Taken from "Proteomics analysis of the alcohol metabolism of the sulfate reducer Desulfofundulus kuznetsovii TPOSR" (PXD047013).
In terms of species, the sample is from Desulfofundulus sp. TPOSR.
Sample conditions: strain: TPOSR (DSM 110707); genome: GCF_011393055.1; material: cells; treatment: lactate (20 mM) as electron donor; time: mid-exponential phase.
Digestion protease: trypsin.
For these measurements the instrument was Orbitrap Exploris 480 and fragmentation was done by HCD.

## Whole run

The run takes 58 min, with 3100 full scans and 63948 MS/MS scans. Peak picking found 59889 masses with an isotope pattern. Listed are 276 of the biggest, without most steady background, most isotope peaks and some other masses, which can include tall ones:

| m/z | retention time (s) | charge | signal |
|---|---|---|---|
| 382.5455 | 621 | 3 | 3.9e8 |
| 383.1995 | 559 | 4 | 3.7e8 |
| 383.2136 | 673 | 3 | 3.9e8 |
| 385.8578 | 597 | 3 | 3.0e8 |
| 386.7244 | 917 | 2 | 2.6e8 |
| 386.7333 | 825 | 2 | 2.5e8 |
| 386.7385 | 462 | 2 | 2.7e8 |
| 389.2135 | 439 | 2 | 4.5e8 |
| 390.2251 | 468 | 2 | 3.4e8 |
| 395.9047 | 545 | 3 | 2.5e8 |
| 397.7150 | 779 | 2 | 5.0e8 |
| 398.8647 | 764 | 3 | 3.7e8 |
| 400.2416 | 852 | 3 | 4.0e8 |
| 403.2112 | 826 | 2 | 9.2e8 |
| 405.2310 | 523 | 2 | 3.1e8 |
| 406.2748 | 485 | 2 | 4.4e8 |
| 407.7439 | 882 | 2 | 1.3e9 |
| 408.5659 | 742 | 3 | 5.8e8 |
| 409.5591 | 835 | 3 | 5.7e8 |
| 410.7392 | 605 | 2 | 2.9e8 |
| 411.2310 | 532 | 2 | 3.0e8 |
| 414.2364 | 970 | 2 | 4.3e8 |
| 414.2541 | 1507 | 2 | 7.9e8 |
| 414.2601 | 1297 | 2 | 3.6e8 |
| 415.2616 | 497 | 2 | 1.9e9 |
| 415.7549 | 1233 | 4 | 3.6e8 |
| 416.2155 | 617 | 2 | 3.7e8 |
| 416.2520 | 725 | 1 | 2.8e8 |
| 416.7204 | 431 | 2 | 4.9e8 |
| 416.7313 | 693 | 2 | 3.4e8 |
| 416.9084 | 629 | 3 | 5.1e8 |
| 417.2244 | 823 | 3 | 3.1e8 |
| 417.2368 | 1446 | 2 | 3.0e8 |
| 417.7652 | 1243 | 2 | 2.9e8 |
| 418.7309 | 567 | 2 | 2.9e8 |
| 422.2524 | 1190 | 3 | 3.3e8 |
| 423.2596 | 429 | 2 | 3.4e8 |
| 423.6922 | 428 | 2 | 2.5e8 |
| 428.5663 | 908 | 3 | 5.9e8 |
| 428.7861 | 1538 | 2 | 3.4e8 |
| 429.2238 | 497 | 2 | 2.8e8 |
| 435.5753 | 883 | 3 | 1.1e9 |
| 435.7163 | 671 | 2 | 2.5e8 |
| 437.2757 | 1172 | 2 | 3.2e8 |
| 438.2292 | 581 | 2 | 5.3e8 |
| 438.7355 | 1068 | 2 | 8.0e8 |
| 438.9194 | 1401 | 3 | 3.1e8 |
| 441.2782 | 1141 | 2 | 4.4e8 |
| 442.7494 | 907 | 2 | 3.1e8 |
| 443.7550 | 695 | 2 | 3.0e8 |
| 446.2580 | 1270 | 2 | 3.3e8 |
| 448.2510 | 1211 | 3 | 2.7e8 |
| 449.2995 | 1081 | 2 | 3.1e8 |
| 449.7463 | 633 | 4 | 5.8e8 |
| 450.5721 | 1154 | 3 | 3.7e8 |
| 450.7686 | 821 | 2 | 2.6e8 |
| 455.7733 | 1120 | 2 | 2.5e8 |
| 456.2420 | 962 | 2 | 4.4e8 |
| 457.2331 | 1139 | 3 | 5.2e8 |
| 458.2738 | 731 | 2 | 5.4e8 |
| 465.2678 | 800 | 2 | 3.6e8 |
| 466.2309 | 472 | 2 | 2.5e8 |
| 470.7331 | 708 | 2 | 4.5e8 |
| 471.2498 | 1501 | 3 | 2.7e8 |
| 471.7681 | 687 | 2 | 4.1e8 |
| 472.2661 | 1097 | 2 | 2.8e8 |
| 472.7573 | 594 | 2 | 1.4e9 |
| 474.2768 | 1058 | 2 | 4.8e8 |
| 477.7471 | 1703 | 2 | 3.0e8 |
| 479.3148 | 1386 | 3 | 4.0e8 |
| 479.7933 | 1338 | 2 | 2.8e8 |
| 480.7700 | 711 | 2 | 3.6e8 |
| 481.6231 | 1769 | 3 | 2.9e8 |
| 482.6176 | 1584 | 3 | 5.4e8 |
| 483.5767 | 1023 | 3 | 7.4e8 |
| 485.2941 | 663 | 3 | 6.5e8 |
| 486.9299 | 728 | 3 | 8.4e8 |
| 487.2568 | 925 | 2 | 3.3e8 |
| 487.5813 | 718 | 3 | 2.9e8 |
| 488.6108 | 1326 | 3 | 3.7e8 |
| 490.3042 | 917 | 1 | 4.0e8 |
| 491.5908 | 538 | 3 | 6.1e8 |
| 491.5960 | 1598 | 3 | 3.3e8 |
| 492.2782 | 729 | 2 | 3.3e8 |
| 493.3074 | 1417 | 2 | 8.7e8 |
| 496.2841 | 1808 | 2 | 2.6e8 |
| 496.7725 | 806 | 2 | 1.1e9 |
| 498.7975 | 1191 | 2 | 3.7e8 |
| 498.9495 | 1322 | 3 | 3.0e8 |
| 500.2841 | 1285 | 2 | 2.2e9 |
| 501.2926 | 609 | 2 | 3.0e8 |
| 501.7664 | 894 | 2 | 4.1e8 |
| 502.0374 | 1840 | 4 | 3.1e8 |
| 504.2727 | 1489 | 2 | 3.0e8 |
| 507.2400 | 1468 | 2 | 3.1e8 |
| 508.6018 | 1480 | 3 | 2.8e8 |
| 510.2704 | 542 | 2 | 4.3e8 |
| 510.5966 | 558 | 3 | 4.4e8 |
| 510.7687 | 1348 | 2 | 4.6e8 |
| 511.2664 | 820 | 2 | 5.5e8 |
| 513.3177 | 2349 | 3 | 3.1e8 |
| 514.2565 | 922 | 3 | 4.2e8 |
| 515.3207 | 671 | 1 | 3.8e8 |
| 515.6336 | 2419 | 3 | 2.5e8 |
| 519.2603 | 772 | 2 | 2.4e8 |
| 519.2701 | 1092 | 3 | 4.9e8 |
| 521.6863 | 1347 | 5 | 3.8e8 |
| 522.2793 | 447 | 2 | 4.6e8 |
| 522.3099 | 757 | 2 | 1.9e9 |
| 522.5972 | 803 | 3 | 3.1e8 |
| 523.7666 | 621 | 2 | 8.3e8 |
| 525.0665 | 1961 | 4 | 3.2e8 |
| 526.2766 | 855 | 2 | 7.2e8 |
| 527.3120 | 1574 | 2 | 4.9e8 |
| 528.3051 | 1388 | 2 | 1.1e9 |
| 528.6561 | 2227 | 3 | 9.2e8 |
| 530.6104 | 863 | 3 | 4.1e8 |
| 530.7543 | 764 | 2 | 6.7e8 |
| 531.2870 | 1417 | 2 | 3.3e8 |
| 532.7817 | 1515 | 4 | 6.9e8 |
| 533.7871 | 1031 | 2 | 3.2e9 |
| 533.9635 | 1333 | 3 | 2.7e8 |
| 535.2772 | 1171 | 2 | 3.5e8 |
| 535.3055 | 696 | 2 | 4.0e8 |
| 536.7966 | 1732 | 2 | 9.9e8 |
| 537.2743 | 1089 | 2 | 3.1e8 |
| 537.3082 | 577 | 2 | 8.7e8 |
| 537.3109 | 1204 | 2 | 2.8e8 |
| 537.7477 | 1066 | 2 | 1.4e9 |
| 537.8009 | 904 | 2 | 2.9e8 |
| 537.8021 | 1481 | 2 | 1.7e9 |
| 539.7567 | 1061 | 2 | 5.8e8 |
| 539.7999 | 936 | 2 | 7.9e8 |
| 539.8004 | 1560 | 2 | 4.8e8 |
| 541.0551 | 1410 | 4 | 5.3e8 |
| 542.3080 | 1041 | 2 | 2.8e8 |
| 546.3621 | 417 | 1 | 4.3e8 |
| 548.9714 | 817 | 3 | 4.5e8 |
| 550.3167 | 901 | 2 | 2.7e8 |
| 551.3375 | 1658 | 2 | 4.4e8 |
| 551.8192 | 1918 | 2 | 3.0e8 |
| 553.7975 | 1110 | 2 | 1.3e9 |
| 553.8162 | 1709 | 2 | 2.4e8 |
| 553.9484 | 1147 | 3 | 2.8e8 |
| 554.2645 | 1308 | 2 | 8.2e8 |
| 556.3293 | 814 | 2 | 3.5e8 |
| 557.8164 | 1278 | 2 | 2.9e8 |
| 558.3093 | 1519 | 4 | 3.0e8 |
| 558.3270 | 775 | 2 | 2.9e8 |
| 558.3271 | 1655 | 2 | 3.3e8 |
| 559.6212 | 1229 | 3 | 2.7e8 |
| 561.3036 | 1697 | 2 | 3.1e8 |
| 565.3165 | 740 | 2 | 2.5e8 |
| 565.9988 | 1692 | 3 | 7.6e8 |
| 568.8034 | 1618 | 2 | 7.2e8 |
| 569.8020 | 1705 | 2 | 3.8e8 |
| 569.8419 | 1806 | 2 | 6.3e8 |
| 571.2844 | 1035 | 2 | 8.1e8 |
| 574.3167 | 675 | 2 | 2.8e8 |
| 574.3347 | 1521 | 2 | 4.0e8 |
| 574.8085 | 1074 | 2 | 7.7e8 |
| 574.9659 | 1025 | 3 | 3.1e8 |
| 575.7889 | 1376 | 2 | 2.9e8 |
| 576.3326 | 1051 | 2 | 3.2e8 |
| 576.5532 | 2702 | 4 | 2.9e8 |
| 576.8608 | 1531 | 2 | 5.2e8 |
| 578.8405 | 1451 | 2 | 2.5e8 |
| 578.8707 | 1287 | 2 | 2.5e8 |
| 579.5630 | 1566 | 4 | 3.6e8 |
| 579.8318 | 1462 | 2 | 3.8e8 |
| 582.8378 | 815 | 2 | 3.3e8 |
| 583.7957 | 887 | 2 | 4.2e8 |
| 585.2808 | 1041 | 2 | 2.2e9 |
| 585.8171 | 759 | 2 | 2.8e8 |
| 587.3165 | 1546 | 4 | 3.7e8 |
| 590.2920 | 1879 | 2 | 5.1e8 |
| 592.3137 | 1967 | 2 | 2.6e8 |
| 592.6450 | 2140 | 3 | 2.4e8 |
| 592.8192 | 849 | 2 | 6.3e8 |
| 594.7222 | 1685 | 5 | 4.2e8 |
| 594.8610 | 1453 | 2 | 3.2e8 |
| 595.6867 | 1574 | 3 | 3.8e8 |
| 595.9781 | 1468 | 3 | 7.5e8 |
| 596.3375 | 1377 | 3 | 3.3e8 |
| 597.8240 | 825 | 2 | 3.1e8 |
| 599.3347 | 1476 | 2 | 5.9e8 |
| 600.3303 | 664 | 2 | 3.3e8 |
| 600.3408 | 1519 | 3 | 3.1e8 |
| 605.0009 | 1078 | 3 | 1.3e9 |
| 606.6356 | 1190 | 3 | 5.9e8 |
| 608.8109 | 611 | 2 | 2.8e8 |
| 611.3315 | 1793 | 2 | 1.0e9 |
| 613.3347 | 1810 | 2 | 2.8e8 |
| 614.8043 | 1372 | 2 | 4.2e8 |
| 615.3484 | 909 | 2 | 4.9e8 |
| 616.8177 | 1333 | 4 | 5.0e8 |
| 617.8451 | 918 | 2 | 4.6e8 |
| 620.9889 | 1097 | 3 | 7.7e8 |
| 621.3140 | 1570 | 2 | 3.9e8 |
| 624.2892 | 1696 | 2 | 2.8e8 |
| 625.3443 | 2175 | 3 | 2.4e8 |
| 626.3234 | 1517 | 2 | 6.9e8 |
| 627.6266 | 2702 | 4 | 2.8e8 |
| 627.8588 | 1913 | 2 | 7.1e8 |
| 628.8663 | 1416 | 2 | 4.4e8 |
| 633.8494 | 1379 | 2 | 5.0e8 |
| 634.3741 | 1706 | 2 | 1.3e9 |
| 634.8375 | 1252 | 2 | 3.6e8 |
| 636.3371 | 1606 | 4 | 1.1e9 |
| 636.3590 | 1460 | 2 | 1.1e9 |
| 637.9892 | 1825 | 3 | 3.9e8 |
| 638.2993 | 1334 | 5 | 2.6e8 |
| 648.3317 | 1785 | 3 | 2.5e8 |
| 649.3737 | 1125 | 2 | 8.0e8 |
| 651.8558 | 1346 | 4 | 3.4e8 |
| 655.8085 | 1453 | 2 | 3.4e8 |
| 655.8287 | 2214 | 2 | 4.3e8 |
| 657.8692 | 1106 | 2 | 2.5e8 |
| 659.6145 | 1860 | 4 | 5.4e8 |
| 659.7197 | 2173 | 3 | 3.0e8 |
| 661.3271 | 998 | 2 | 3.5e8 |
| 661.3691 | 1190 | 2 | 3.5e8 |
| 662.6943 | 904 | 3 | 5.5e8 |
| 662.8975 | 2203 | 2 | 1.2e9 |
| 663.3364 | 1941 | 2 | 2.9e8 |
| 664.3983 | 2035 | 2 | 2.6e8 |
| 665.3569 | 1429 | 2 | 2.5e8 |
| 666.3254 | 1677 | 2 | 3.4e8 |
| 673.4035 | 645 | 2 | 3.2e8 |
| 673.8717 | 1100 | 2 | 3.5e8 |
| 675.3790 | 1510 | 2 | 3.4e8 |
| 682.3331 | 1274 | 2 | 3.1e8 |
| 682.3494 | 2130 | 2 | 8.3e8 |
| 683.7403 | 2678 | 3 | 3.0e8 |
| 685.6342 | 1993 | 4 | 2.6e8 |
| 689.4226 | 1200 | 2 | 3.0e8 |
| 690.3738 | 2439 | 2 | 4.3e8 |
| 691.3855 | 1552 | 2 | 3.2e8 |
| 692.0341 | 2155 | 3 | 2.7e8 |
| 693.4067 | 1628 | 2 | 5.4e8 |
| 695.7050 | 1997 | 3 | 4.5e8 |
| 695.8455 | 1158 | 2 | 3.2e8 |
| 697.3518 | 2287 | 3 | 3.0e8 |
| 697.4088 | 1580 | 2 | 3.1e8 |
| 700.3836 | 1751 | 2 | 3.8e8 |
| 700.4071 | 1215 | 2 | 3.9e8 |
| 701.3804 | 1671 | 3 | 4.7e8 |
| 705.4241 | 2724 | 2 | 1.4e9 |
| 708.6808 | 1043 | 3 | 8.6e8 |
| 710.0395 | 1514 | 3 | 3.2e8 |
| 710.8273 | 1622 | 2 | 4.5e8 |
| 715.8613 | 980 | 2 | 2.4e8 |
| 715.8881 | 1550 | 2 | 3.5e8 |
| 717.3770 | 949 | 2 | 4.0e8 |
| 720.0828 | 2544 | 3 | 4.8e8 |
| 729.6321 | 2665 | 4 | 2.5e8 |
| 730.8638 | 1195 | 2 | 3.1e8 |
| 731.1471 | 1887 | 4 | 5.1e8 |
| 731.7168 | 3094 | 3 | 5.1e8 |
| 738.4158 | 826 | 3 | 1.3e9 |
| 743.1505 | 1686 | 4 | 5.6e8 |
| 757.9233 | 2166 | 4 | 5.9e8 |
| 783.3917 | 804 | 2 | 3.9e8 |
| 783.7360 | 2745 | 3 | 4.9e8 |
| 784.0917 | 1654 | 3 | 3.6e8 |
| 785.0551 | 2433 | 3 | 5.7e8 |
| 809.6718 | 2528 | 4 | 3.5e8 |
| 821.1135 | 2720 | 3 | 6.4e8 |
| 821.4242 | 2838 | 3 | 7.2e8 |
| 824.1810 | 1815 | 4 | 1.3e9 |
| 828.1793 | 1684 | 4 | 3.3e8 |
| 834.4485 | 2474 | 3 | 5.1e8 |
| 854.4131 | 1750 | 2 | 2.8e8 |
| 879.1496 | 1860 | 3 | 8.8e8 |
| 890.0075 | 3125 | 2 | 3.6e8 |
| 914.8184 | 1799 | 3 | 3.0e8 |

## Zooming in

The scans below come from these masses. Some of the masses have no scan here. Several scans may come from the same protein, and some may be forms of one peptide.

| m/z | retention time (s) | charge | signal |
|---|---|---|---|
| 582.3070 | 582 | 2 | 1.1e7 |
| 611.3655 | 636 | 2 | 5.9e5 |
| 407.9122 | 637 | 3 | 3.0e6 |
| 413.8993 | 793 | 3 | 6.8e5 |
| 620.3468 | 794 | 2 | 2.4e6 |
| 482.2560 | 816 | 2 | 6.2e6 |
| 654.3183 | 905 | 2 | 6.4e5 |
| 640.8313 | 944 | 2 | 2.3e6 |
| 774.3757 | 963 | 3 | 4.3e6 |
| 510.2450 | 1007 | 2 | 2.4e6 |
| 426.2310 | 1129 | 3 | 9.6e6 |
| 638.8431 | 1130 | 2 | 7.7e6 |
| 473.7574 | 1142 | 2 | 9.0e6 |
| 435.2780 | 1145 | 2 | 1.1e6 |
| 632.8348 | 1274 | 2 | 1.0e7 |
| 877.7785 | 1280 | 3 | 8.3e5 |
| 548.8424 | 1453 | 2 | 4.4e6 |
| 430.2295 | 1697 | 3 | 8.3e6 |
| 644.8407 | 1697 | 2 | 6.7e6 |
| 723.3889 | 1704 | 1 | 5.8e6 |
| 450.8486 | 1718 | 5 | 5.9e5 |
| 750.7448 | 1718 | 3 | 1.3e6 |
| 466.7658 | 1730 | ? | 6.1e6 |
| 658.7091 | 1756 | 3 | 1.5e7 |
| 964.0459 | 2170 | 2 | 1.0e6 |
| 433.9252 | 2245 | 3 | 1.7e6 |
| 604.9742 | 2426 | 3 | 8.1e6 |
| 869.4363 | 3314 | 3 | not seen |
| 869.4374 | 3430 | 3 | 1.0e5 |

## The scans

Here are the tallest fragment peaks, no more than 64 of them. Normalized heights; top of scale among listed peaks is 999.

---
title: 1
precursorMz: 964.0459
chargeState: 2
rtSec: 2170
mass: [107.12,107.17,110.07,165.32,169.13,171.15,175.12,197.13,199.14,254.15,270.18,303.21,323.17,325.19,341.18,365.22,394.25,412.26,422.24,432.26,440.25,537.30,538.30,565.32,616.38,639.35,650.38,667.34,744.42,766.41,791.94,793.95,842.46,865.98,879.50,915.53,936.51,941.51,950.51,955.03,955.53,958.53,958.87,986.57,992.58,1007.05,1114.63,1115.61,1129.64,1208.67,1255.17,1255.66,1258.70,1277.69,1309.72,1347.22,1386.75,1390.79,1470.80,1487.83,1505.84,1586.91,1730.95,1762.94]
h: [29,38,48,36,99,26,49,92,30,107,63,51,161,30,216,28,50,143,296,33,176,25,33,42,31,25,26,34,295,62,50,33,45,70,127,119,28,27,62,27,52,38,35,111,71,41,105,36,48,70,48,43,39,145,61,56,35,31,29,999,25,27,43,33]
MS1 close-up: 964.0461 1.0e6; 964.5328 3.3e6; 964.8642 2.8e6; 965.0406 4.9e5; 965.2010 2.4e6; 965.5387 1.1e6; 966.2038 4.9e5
Call: PVGSVPIYQAGIEAIEKR
How sure: 99%
Ion assignments: 169.13 a2, 175.12 y1, 197.13 b2, 254.15 b3, 303.21 y2, 323.17 b4-H2O, 341.18 b4, 412.26 a5, 422.24 b5-H2O, 432.26 y3, 440.25 b5, 537.30 b6, 616.38 y5, 639.35 y11++, 650.38 b7, 744.42 y13++, 793.95 y14++, 865.98 y16++, 915.53 y8, 941.51 b9, 955.03 precursor-H2O++, 955.53 precursor-NH3++, 986.57 y9, 1114.63 y10, 1277.69 y11, 1390.79 y12, 1470.80 y13-NH3, 1487.83 y13, 1586.91 y14, 1730.95 y16

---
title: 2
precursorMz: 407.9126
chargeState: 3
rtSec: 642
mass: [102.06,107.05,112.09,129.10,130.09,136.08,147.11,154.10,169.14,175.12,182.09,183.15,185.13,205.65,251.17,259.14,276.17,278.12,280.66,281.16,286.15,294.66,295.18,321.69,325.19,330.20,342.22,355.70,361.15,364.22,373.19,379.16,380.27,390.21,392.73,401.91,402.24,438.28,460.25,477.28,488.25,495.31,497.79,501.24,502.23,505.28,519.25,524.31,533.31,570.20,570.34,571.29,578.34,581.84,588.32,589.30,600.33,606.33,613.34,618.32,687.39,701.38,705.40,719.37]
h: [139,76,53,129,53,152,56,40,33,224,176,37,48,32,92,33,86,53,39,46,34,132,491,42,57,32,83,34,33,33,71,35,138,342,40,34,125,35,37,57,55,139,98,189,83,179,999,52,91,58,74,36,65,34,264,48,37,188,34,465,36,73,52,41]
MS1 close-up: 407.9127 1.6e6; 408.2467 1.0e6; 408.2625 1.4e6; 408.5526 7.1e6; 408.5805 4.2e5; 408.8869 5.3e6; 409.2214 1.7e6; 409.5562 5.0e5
Call: RAPIGPEAVRR
How sure: 99%
Ion assignments: 102.06 imm E, 112.09 imm R-NH3, 154.10 b3-H2O++, 175.12 y1, 251.17 y4++, 355.70 y6-NH3++, 364.22 y6++, 392.73 y7++, 401.91 precursor-H2O+++, 402.24 precursor-NH3+++, 438.28 b4, 495.31 b5, 497.79 y9++, 524.31 b10++, 533.31 y10++, 613.34 y5-NH3
Probable second peptide in the scan: KVNYTVENTR/3 at m/z 408.55, with 276.17 y2, 342.22 b3, 390.21 y3, 505.28 b4, 519.25 y4, 606.33 b5, 618.32 y5, 705.40 b6, 719.37 y6

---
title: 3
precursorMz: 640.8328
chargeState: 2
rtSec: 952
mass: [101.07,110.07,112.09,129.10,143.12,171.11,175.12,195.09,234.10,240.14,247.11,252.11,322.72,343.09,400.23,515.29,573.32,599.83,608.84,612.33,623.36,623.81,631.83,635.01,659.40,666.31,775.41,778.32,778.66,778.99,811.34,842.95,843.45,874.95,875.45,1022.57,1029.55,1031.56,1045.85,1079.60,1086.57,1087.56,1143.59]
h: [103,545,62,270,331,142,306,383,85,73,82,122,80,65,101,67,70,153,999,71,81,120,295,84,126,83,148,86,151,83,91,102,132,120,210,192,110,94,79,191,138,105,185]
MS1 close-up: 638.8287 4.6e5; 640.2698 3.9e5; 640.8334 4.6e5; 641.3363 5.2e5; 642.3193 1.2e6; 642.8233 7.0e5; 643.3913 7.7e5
Call: HGGPGNM(+15.99)GLGLVR
How sure: 90%
Ion assignments: 110.07 imm H, 112.09 imm R-NH3, 175.12 y1, 195.09 b2, 234.10 b3-H2O, 252.11 b3, 608.84 precursor-CH4SO++, 631.83 precursor-H2O++, 1029.55 y10, 1079.60 y12-CH4SO, 1086.57 y11, 1143.59 y12

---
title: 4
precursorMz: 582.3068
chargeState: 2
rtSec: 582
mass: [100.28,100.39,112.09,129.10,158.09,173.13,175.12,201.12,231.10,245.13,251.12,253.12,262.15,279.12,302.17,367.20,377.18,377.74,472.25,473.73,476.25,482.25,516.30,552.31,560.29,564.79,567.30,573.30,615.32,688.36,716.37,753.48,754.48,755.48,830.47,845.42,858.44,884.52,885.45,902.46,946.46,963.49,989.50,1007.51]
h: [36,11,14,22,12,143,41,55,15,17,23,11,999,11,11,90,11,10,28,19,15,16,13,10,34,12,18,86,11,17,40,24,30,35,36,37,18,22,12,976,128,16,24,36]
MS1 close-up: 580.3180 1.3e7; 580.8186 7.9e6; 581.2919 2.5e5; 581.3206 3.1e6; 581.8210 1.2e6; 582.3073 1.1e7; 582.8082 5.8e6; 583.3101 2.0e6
Call: SITETRVDSR
How sure: 99%
Ion assignments: 112.09 imm R-NH3, 158.09 y1-NH3, 173.13 a2, 175.12 y1, 201.12 b2, 231.10 int(TE), 245.13 y2-NH3, 262.15 y2, 302.17 b3, 367.20 y6++, 377.18 y3, 472.25 int(TRVD), 473.73 y8-NH3++, 476.25 y4, 482.25 y8++, 573.30 precursor-H2O++, 615.32 y5-NH3, 688.36 b6, 716.37 y6-NH3, 845.42 y7-NH3, 902.46 b8, 946.46 y8-NH3, 963.49 y8, 989.50 b9

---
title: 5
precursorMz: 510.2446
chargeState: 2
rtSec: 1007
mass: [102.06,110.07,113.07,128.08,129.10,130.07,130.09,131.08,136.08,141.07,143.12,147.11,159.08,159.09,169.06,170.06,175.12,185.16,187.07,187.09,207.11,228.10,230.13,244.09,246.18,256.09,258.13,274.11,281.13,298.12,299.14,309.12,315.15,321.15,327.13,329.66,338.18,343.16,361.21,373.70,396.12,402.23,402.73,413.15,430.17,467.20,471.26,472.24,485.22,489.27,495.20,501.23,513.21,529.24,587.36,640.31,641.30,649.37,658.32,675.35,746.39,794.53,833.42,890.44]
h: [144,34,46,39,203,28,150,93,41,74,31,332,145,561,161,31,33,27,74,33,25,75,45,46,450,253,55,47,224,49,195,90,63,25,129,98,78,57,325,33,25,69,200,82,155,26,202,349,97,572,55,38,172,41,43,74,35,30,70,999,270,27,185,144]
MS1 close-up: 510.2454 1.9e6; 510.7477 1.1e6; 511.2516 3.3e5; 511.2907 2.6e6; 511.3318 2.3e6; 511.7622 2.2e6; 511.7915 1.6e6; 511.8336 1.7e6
Call: EGSAWQDVK
How sure: 99%
Ion assignments: 102.06 a1, 129.10 y1-H2O, 130.09 y1-NH3, 147.11 y1, 159.08 a2, 159.09 imm W, 169.06 b2-H2O, 187.07 b2, 230.13 int(AW-CO), 244.09 int(QD), 246.18 y2, 256.09 b3-H2O, 258.13 int(AW), 274.11 b3, 315.15 int(WQ), 327.13 b4-H2O, 329.66 y5-NH3++, 338.18 y5++, 343.16 int(QDV), 361.21 y3, 373.70 y6++, 430.17 int(WQD), 471.26 y4-H2O, 472.24 y4-NH3, 489.27 y4, 513.21 b5-H2O, 529.24 int(WQDV), 658.32 y5-NH3, 675.35 y5, 746.39 y6, 833.42 y7, 890.44 y8

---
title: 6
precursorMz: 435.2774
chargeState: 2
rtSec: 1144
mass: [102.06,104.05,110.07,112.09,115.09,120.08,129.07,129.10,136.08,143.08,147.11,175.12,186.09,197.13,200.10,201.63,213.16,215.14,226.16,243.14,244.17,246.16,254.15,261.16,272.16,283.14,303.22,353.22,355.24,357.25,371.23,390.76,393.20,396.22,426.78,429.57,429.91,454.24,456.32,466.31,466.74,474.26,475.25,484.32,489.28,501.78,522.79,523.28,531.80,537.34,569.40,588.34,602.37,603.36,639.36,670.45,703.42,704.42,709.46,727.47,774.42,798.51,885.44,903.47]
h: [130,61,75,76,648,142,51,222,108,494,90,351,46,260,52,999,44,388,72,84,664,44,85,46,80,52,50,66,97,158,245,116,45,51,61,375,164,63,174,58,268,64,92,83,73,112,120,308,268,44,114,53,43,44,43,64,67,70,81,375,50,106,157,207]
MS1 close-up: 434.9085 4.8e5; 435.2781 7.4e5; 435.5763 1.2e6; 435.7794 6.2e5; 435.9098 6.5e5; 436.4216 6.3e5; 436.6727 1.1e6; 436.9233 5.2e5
Call: AAGTIVIPK
How sure: 99%
Ion assignments: 115.09 a2, 129.10 y1-H2O, 143.08 b2, 147.11 y1, 200.10 b3, 226.16 y2-H2O, 244.17 y2, 283.14 b4-H2O, 355.24 y7-H2O++, 357.25 y3, 371.23 int(GTIV), 390.76 y8-H2O++, 396.22 b5-H2O, 456.32 y4, 569.40 y5, 670.45 y6, 709.46 y7-H2O, 727.47 y7, 798.51 y8

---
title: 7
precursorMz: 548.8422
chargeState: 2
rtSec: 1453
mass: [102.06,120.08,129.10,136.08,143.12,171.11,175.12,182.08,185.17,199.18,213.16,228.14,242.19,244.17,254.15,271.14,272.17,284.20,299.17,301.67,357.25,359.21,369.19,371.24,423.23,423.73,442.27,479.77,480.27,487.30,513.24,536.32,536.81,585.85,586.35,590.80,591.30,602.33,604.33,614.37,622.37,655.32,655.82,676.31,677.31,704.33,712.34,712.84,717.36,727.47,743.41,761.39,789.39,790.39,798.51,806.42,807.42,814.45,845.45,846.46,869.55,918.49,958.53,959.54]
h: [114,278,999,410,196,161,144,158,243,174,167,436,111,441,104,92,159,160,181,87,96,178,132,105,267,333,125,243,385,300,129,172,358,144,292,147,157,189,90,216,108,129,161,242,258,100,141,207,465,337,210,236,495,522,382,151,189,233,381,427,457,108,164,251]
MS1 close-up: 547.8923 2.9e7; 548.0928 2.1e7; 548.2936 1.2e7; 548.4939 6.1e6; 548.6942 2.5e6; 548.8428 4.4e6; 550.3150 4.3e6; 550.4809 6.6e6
Relative to scan 6, the neutral mass is about 227.13 Da heavier. The peaks in common include scan 6's y2, y3, y7 and y8.
Call: AGVAAGTIVIPK
How sure: 90%
Ion assignments: 129.10 y1-H2O, 228.14 b3, 244.17 y2, 299.17 b4, 357.25 y3, 727.47 y7, 798.51 y8, 869.55 y9
Probable second peptide in the scan: RPDGSYIKFDENAAVIIKDDKSPR/5 at m/z 547.69, with 175.12 y1, 272.17 y2, 359.21 y3, 369.19 b3, 487.30 y4, 513.24 b5, 602.33 y5, 676.31 b6, 717.36 y6, 789.39 b7, 845.45 y7, 958.53 y8

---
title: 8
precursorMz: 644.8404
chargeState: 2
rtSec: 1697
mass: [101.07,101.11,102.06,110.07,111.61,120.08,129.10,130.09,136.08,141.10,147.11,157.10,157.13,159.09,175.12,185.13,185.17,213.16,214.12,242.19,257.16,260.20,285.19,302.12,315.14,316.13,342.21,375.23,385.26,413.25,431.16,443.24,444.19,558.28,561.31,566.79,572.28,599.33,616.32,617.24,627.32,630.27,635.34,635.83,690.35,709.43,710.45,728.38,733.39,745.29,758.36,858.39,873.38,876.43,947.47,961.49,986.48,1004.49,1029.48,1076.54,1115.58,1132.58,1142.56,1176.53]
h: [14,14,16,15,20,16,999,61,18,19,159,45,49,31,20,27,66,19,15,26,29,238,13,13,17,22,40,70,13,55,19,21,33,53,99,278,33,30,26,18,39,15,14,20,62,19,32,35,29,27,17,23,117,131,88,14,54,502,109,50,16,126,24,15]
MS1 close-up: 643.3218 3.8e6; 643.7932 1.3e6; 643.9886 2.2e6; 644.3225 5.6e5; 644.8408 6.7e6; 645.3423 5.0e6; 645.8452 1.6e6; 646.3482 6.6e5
Call: GVKGAWEWDLK
How sure: 99%
Ion assignments: 101.11 imm K, 102.06 imm E, 129.10 a2, 130.09 y1-NH3, 147.11 y1, 157.10 b2, 159.09 imm W, 242.19 y2-H2O, 257.16 int(KGA), 260.20 y2, 285.19 b3, 302.12 int(WD), 316.13 int(WE), 342.21 b4, 375.23 y3, 385.26 a5, 413.25 b5, 431.16 int(EWD), 443.24 int(KGAW), 444.19 int(GAWE), 558.28 y9-NH3++, 561.31 y4, 566.79 y9++, 599.33 b6, 617.24 int(WEWD), 635.83 precursor-H2O++, 690.35 y5, 728.38 b7, 876.43 y6, 947.47 y7, 986.48 y8-H2O, 1004.49 y8, 1029.48 b9, 1132.58 y9, 1142.56 b10

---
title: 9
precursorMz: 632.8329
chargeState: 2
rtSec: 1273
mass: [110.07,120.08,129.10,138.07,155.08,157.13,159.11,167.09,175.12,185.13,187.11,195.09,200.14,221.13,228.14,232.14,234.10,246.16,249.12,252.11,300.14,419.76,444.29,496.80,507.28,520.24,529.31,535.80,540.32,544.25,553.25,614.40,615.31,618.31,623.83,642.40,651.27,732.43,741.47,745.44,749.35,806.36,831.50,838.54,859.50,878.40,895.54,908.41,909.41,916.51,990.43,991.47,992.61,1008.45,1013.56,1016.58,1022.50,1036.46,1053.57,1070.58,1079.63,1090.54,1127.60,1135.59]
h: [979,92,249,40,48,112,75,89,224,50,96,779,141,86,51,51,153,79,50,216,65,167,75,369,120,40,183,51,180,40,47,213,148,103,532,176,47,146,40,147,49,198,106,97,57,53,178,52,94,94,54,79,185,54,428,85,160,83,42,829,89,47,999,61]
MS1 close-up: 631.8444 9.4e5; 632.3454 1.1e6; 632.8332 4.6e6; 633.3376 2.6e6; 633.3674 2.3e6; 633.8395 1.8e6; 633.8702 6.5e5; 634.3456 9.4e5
Compared with scan 3, the neutral mass is about 16.00 Da lighter. Shared peaks include scan 3's b2, b3 and y1. Shifted by that mass: that scan's y10 to 1013.56, y11 to 1070.58, y12 to 1127.60.
Call: HGGPGNMGLGLVR
How sure: 99%
Ion assignments: 110.07 imm H, 155.08 int(GP), 167.09 a2, 175.12 y1, 195.09 b2, 228.14 int(GLG), 234.10 b3-H2O, 252.11 b3, 444.29 y4, 507.28 y10++, 535.80 y11++, 614.40 y6, 623.83 precursor-H2O++, 651.27 b7, 745.44 y7, 878.40 b10, 916.51 y9, 1013.56 y10, 1070.58 y11, 1090.54 b12, 1127.60 y12

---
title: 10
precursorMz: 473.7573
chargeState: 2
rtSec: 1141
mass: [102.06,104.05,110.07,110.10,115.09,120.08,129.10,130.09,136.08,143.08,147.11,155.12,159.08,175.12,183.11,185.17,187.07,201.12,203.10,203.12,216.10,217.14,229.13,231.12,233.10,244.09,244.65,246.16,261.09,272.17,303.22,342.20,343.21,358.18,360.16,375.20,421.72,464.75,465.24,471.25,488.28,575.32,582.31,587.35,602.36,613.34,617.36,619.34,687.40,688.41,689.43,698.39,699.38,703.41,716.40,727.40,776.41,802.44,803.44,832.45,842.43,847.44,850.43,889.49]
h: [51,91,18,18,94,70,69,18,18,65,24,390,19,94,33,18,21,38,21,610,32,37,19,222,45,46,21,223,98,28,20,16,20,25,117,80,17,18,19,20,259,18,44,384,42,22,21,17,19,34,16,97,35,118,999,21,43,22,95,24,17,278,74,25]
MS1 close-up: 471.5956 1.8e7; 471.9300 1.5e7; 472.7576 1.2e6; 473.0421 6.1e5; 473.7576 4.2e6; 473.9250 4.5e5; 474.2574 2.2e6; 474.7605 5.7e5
Call: VMEVIEAR
How sure: 99%
Ion assignments: 102.06 imm E, 104.05 imm M, 175.12 y1, 203.12 a2, 231.12 b2, 233.10 int(ME-CO), 244.65 y4++, 246.16 y2, 261.09 int(ME), 342.20 int(EVI), 358.18 y3-NH3, 360.16 b3, 375.20 y3, 464.75 precursor-H2O++, 471.25 y4-NH3, 488.28 y4, 587.35 y5, 698.39 y6-H2O, 716.40 y6, 847.44 y7

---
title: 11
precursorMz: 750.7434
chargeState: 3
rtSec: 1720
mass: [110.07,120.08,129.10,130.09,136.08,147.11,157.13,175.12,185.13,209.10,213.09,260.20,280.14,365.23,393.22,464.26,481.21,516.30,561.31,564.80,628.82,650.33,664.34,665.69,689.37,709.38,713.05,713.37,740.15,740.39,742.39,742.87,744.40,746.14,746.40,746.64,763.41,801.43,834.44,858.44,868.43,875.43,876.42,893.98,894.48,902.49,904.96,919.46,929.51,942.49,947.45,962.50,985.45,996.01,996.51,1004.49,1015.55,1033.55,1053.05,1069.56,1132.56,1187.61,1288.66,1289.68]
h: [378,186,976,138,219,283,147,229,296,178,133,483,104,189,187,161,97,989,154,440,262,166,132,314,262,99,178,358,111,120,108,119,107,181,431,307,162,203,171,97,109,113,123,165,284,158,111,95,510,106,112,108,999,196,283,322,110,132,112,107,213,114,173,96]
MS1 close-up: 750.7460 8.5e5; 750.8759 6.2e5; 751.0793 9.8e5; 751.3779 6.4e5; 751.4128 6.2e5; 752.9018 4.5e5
Compared with scan 8, the neutral mass is about 961.54 Da heavier. The peaks in common include scan 8's y1, y2, y4, y6, y7, y8 and y9.
Call: IAAHAADIAKGVKGAWEWDLK
How sure: 99%
Ion assignments: 110.07 imm H, 129.10 y1-H2O, 130.09 y1-NH3, 147.11 y1, 157.13 a2, 185.13 b2, 260.20 y2, 280.14 int(AAH), 365.23 a4, 393.22 b4, 464.26 b5, 561.31 y4, 650.33 b7, 665.69 y18+++, 689.37 y19+++, 713.05 y20+++, 744.40 y13++, 763.41 b8, 834.44 b9, 858.44 y15++, 876.42 y6, 893.98 y16++, 894.48 y16++ iso1, 929.51 y17++, 947.45 y7, 996.01 b19++, 996.51 b19++ iso1, 1004.49 y8, 1033.55 y19++, 1132.56 y9, 1288.66 y11

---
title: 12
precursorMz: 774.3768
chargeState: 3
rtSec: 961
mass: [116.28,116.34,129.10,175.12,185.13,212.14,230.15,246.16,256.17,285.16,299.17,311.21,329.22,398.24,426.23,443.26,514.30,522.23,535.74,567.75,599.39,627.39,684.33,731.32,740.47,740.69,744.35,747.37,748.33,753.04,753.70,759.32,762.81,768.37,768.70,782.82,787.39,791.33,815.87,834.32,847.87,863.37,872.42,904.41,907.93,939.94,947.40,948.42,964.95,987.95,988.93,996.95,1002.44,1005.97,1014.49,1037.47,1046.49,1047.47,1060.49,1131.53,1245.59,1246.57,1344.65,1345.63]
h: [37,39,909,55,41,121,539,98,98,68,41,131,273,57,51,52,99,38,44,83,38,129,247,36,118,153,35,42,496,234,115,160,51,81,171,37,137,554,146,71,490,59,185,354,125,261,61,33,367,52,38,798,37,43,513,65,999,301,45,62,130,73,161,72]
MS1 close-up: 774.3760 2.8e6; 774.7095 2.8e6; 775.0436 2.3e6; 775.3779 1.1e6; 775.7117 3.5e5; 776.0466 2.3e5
Call: TKVNALIGTSSDRDDPEM(+15.99)EAR
How sure: 99%
Ion assignments: 175.12 y1, 185.13 int(AL), 212.14 b2-H2O, 230.15 b2, 246.16 y2, 285.16 int(VNA), 299.17 int(NAL), 311.21 b3-H2O, 329.22 b3, 398.24 int(VNAL), 426.23 b4-NH3, 443.26 b4, 514.30 b5, 522.23 y4, 567.75 y9++, 599.39 a6, 627.39 b6, 684.33 y6-CH4SO, 740.47 b7, 740.69 y20+++, 748.33 y6, 753.04 precursor-CH4SO+++, 759.32 y14-CH4SO++, 762.81 y13++, 768.37 precursor-H2O+++, 768.70 precursor-NH3+++, 782.82 y14-NH3++, 787.39 b15++, 791.33 y14++, 815.87 y15-CH4SO++, 847.87 y15++, 863.37 y7, 872.42 y16-CH4SO++, 904.41 y16++, 907.93 y17-CH4SO++, 939.94 y17++, 964.95 b18-H2O++, 987.95 y18-H2O++, 996.95 y18++, 1014.49 y19-CH4SO++, 1037.47 y19-H2O++, 1046.49 y19++

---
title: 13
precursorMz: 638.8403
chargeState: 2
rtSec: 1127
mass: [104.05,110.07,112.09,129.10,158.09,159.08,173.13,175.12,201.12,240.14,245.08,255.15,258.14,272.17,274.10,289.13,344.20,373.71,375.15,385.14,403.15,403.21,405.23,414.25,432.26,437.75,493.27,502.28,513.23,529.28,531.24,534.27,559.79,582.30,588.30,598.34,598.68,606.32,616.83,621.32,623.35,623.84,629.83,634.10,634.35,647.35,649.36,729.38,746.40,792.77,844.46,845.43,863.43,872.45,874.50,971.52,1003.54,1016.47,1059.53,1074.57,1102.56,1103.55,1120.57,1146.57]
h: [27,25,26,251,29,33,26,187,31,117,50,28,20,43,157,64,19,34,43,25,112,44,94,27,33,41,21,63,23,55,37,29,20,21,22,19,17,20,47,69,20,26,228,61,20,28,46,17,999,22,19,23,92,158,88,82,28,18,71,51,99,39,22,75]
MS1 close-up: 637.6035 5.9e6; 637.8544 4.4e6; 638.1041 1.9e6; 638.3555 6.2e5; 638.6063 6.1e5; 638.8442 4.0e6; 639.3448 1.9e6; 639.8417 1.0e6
Call: LSGRDTLEVMR
How sure: 99%
Ion assignments: 104.05 imm M, 112.09 imm R-NH3, 158.09 y1-NH3, 173.13 a2, 175.12 y1, 201.12 b2, 240.14 b3-H2O, 258.14 b3, 289.13 y2-NH3, 405.23 y3, 414.25 b4, 529.28 b5, 534.27 y4, 582.30 y10++, 629.83 precursor-H2O++, 647.35 y5, 844.46 a8, 845.43 y7-H2O, 863.43 y7, 872.45 b8, 971.52 b9, 1059.53 y9-NH3, 1074.57 a10, 1102.56 b10, 1146.57 y10-NH3
Probable second peptide in the scan: TGDEKPFVMPR/2 at m/z 638.82, with 159.08 b2, 272.17 y2, 274.10 b3, 403.15 b4, 403.21 y3, 502.28 y4, 531.24 b5, 746.40 y6, 874.50 y7, 1003.54 y8

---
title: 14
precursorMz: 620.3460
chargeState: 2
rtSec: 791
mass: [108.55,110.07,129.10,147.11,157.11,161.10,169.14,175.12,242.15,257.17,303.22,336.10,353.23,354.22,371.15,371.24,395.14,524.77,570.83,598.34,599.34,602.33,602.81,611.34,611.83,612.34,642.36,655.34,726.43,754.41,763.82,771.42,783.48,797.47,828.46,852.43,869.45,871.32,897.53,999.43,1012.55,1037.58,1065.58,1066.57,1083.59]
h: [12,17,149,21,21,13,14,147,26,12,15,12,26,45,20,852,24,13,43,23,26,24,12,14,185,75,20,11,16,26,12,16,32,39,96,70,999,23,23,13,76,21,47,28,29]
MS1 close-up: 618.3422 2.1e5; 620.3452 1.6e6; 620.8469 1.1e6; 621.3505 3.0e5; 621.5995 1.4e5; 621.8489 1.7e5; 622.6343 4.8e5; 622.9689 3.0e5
Call: RAIQEGVDPVR
How sure: 99%
Ion assignments: 157.11 y1-H2O, 175.12 y1, 242.15 int(IQ), 353.23 y3-H2O, 354.22 y3-NH3, 371.24 y3, 524.77 b10-NH3++, 598.34 b5, 611.34 precursor-H2O++, 611.83 precursor-NH3++, 642.36 y6, 655.34 b6, 726.43 a7, 754.41 b7, 852.43 b8-NH3, 869.45 b8, 1012.55 y9, 1037.58 a10, 1065.58 b10, 1066.57 y10-NH3, 1083.59 y10

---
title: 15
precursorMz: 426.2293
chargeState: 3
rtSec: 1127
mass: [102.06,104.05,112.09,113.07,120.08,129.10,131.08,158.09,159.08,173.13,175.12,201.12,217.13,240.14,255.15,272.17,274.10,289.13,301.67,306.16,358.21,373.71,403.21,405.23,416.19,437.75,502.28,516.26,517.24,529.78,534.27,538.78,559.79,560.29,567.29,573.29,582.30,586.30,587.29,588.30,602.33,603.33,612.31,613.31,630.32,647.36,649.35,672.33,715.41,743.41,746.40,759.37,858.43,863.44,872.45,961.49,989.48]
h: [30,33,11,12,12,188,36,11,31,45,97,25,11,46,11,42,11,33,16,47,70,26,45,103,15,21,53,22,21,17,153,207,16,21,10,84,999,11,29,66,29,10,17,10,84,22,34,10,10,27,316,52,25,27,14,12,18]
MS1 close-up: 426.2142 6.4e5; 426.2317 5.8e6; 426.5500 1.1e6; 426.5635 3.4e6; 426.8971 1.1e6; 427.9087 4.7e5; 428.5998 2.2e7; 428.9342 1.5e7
The same neutral mass as scan 13, at another charge and at about the same time. The peaks in common include that scan's b2, b8, y1, y3, y4, y5, y7 and y10++.
Call: LSGRDTLEVMR
How sure: 99%
Ion assignments: 102.06 imm E, 104.05 imm M, 112.09 imm R-NH3, 158.09 y1-NH3, 173.13 a2, 175.12 y1, 201.12 b2, 240.14 b3-H2O, 289.13 y2-NH3, 306.16 y2, 405.23 y3, 416.19 int(SGRD), 516.26 y4-H2O, 517.24 y4-NH3, 529.78 y9-H2O++, 534.27 y4, 538.78 y9++, 573.29 y10-H2O++, 582.30 y10++, 612.31 b6-H2O, 630.32 b6, 647.36 y5, 715.41 a7, 743.41 b7, 863.44 y7, 872.45 b8
Probable second peptide in the scan: TGDEKPFVMPR/3 at m/z 426.22, with 159.08 b2, 272.17 y2, 274.10 b3, 403.21 y3, 502.28 y4, 649.35 y5, 746.40 y6

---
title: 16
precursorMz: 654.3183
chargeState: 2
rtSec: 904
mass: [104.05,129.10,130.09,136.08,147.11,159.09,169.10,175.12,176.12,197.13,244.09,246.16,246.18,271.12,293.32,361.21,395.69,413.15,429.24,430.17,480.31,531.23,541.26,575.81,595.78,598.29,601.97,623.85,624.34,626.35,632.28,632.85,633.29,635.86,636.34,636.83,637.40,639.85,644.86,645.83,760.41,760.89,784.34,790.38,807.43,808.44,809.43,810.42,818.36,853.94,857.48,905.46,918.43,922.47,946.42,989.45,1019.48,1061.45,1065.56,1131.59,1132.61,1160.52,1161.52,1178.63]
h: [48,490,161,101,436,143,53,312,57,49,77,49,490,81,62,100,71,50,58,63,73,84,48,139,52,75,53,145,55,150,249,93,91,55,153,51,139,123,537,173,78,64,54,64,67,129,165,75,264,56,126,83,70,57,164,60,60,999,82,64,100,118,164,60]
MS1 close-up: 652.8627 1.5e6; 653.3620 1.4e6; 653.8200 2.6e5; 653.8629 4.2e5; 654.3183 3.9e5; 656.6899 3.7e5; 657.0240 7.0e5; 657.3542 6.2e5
Call: MREGSAWQDVK picked at isotope +1
How sure: 99%
Ion assignments: 104.05 imm M, 129.10 y1-H2O, 130.09 y1-NH3, 147.11 y1, 159.09 imm W, 246.18 y2, 271.12 b2-NH3, 361.21 y3, 430.17 int(WQD), 531.23 b9++, 632.28 b6, 818.36 b7, 918.43 a8, 946.42 b8, 1019.48 y9, 1061.45 b9, 1160.52 b10, 1161.52 b10 iso1

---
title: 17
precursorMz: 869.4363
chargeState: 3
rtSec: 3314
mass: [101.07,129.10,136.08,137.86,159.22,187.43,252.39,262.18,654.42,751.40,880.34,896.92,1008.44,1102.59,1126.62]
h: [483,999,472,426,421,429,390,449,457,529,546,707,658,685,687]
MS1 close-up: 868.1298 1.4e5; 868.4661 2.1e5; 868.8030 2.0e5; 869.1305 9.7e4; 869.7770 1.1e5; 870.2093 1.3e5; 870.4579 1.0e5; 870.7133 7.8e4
Call: KIEVAISAGADAIMDLSTGGDIDGMR
How sure: 60%
Ion assignments: 654.42 b6, 1008.44 y10, 1126.62 b12

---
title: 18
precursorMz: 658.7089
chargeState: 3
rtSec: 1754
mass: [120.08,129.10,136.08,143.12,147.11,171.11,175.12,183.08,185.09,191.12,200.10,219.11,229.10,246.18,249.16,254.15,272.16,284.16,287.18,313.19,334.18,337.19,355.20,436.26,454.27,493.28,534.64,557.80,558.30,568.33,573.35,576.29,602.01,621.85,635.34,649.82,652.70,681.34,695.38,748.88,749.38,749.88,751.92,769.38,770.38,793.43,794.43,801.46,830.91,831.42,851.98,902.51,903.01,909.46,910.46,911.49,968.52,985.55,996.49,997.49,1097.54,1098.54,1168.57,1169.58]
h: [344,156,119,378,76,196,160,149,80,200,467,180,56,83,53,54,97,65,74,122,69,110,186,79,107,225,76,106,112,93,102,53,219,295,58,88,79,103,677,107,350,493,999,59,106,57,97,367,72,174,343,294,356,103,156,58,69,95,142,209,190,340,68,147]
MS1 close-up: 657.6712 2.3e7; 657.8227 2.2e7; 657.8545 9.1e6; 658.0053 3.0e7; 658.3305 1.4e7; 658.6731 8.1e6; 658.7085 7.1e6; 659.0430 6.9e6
Call: not identified

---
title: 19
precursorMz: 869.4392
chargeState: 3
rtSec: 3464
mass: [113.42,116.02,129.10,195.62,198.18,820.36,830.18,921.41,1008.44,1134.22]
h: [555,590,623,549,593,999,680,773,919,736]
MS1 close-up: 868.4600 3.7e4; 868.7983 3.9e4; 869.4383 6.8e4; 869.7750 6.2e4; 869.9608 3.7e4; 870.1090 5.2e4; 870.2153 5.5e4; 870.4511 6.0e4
Call: KIEVAISAGADAIMDLSTGGDIDGMR
How sure: 60%
Ion assignments: 820.36 y8, 921.41 y9, 1008.44 y10

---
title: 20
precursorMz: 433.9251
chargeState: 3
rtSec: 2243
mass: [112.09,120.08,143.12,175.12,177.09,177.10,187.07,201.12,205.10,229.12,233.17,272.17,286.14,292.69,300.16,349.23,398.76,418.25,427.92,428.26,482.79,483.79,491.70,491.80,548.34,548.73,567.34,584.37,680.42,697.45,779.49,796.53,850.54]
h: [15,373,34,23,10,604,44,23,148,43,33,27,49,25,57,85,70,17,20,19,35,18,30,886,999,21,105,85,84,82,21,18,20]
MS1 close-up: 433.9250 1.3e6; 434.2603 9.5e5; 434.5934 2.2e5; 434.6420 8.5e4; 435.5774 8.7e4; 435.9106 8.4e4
Call: GFLDAVLGVRPR
How sure: 99%
Ion assignments: 112.09 imm R-NH3, 120.08 imm F, 175.12 y1, 177.10 a2, 187.07 int(DA), 201.12 int(LD-CO), 205.10 b2, 229.12 int(LD), 272.17 y2, 286.14 int(DAV), 292.69 y5++, 300.16 int(LDA), 349.23 y6++, 398.76 y7++, 427.92 precursor-H2O+++, 482.79 y9-H2O++, 491.80 y9++, 548.34 y10++, 567.34 y5-NH3, 584.37 y5, 680.42 y6-NH3, 697.45 y6, 779.49 y7-NH3, 850.54 y8-NH3

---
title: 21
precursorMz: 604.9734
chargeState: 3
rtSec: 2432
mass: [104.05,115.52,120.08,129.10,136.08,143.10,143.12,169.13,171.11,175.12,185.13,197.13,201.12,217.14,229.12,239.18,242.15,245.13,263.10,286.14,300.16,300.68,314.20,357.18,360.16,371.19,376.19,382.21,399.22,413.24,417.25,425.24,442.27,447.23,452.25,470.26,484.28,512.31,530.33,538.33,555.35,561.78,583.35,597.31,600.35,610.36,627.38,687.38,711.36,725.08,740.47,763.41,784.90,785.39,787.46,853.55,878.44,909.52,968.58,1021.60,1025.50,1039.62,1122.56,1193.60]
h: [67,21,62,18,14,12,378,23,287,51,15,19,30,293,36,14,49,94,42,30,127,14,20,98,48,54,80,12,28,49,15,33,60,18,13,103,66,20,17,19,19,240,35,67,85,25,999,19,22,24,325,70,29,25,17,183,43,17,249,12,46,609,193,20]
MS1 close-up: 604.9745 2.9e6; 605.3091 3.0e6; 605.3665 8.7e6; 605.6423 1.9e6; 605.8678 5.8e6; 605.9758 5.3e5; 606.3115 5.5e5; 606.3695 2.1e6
Call: MLFDLAPFN(+0.98)YPEKAR
How sure: 99%
Ion assignments: 104.05 imm M, 120.08 imm F, 136.08 imm Y, 175.12 y1, 217.14 a2, 245.13 b2, 300.16 int(DLA), 300.68 y5++, 360.16 int(PFN(+0.98)), 376.19 int(LFD), 382.21 y6++, 447.23 int(FDLA), 561.78 y9++, 597.31 y10++, 600.35 y5, 711.36 y12++, 763.41 y6, 784.90 y13++, 878.44 y7, 1025.50 y8, 1122.56 y9, 1193.60 y10

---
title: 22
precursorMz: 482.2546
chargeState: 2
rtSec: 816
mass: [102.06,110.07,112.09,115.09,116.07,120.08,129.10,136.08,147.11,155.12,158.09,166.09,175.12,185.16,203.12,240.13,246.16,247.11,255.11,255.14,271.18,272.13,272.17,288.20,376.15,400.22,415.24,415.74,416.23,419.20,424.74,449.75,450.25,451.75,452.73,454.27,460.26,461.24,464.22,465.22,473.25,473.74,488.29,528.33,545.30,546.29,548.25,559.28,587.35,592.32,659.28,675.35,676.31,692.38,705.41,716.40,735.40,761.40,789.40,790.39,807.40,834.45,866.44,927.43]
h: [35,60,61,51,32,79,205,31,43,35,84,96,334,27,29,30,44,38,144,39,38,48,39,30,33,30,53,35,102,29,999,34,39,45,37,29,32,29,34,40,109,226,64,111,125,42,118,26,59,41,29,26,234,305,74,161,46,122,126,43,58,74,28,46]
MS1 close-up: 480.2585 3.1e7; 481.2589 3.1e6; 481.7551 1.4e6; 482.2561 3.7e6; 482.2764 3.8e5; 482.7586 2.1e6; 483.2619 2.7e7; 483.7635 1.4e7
Call: VM(+15.99)EVIEAR picked at isotope +1
How sure: 80%
Runners-up: DFRQELR - 5%
More than one sequence is compatible with the scan.
Ion assignments, taking the likeliest candidate: 102.06 imm E, 112.09 imm R-NH3, 158.09 y1-NH3, 175.12 y1, 246.16 y2, 247.11 b2, 449.75 precursor-CH4SO++, 488.29 y4, 587.35 y5, 716.40 y6

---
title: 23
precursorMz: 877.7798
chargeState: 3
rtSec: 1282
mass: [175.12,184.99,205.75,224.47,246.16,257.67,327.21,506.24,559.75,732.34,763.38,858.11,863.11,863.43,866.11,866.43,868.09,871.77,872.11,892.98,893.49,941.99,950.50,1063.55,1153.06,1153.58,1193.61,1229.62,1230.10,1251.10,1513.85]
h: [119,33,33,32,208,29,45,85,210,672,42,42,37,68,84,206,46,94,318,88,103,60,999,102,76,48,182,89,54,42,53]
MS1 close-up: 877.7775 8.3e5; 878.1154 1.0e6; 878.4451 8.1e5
Call: GLRTKVNALIGTSSDRDDPEMEAR
How sure: 90%
Ion assignments: 175.12 y1, 246.16 y2, 327.21 b3, 506.24 y4, 559.75 y9++, 732.34 y6, 871.77 precursor-H2O+++, 872.11 precursor-NH3+++, 892.98 b17++, 941.99 b18-NH3++, 950.50 b18++, 1063.55 b20++, 1153.06 y21++, 1513.85 b15

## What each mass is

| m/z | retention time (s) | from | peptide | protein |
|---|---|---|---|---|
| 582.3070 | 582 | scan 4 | SITETRVDSR | a variant or close relative of ade |
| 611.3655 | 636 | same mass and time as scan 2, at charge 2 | RAPIGPEAVRR | Uncharacterized protein (A0A1M6J1J7) |
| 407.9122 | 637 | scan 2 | RAPIGPEAVRR | Uncharacterized protein (A0A1M6J1J7) |
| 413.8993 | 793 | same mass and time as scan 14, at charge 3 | RAIQEGVDPVR | ade |
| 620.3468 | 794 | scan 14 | RAIQEGVDPVR | ade |
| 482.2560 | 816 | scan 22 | VM(+15.99)EVIEAR picked at isotope +1 (uncertain) | ade, if the peptide is right |
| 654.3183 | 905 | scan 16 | MREGSAWQDVK picked at isotope +1 | ade |
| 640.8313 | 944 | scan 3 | HGGPGNM(+15.99)GLGLVR | ade |
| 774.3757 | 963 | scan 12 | TKVNALIGTSSDRDDPEM(+15.99)EAR | Phosphomethylpyrimidine synthase (A0A1M6M783) |
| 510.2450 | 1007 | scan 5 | EGSAWQDVK | ade |
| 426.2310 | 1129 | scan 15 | LSGRDTLEVMR | Uncharacterized protein (A0A1M6I145) |
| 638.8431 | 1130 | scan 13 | LSGRDTLEVMR | Uncharacterized protein (A0A1M6I145) |
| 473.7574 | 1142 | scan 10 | VMEVIEAR | ade |
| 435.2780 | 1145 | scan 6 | AAGTIVIPK | Phosphomethylpyrimidine synthase (A0A1M6M783) |
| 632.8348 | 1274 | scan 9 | HGGPGNMGLGLVR | ade |
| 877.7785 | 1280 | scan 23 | GLRTKVNALIGTSSDRDDPEMEAR | Phosphomethylpyrimidine synthase (A0A1M6M783) |
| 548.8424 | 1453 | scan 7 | AGVAAGTIVIPK | Phosphomethylpyrimidine synthase (A0A1M6M783) |
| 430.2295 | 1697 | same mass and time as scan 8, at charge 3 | GVKGAWEWDLK | Phosphomethylpyrimidine synthase (A0A1M6M783) |
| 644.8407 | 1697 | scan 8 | GVKGAWEWDLK | Phosphomethylpyrimidine synthase (A0A1M6M783) |
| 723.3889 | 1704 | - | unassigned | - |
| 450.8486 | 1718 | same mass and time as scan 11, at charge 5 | IAAHAADIAKGVKGAWEWDLK | Phosphomethylpyrimidine synthase (A0A1M6M783) |
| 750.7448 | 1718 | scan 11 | IAAHAADIAKGVKGAWEWDLK | Phosphomethylpyrimidine synthase (A0A1M6M783) |
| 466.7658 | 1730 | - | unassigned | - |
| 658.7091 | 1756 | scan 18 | unassigned | - |
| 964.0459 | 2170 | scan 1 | PVGSVPIYQAGIEAIEKR | Phosphomethylpyrimidine synthase (A0A1M6M783) |
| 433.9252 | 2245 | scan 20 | GFLDAVLGVRPR | Uncharacterized protein (A0A1M6I145) |
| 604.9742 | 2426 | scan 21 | MLFDLAPFN(+0.98)YPEKAR | ade |
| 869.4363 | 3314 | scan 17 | KIEVAISAGADAIMDLSTGGDIDGMR (uncertain) | Phosphomethylpyrimidine synthase (A0A1M6M783), if the peptide is right |
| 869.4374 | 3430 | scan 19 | KIEVAISAGADAIMDLSTGGDIDGMR (uncertain) | Phosphomethylpyrimidine synthase (A0A1M6M783), if the peptide is right |

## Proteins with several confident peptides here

- Scans 1, 6, 7, 8, 11, 12 and 23: 7 peptides of Phosphomethylpyrimidine synthase (SAMN02745219_03345, A0A1M6M783, Desulfofundulus thermosubterraneus). These scans cover residues 32-43, 58-81, 117-134 and 351-371 of its 424 residues. Scans 17 and 19 may belong here too.
- Scans 3, 4, 5, 9, 10, 14, 16 and 21: 7 peptides of Adenine deaminase (ade, A0A1M6IH43, Desulfofundulus thermosubterraneus) or of its close relatives. Scan 22 may belong here too.
- Scans 13, 15 and 20: 2 peptides of Uncharacterized protein (SAMN02745219_02174, A0A1M6I145, Desulfofundulus thermosubterraneus). These scans cover residues 53-63 and 543-554 of its 644 residues.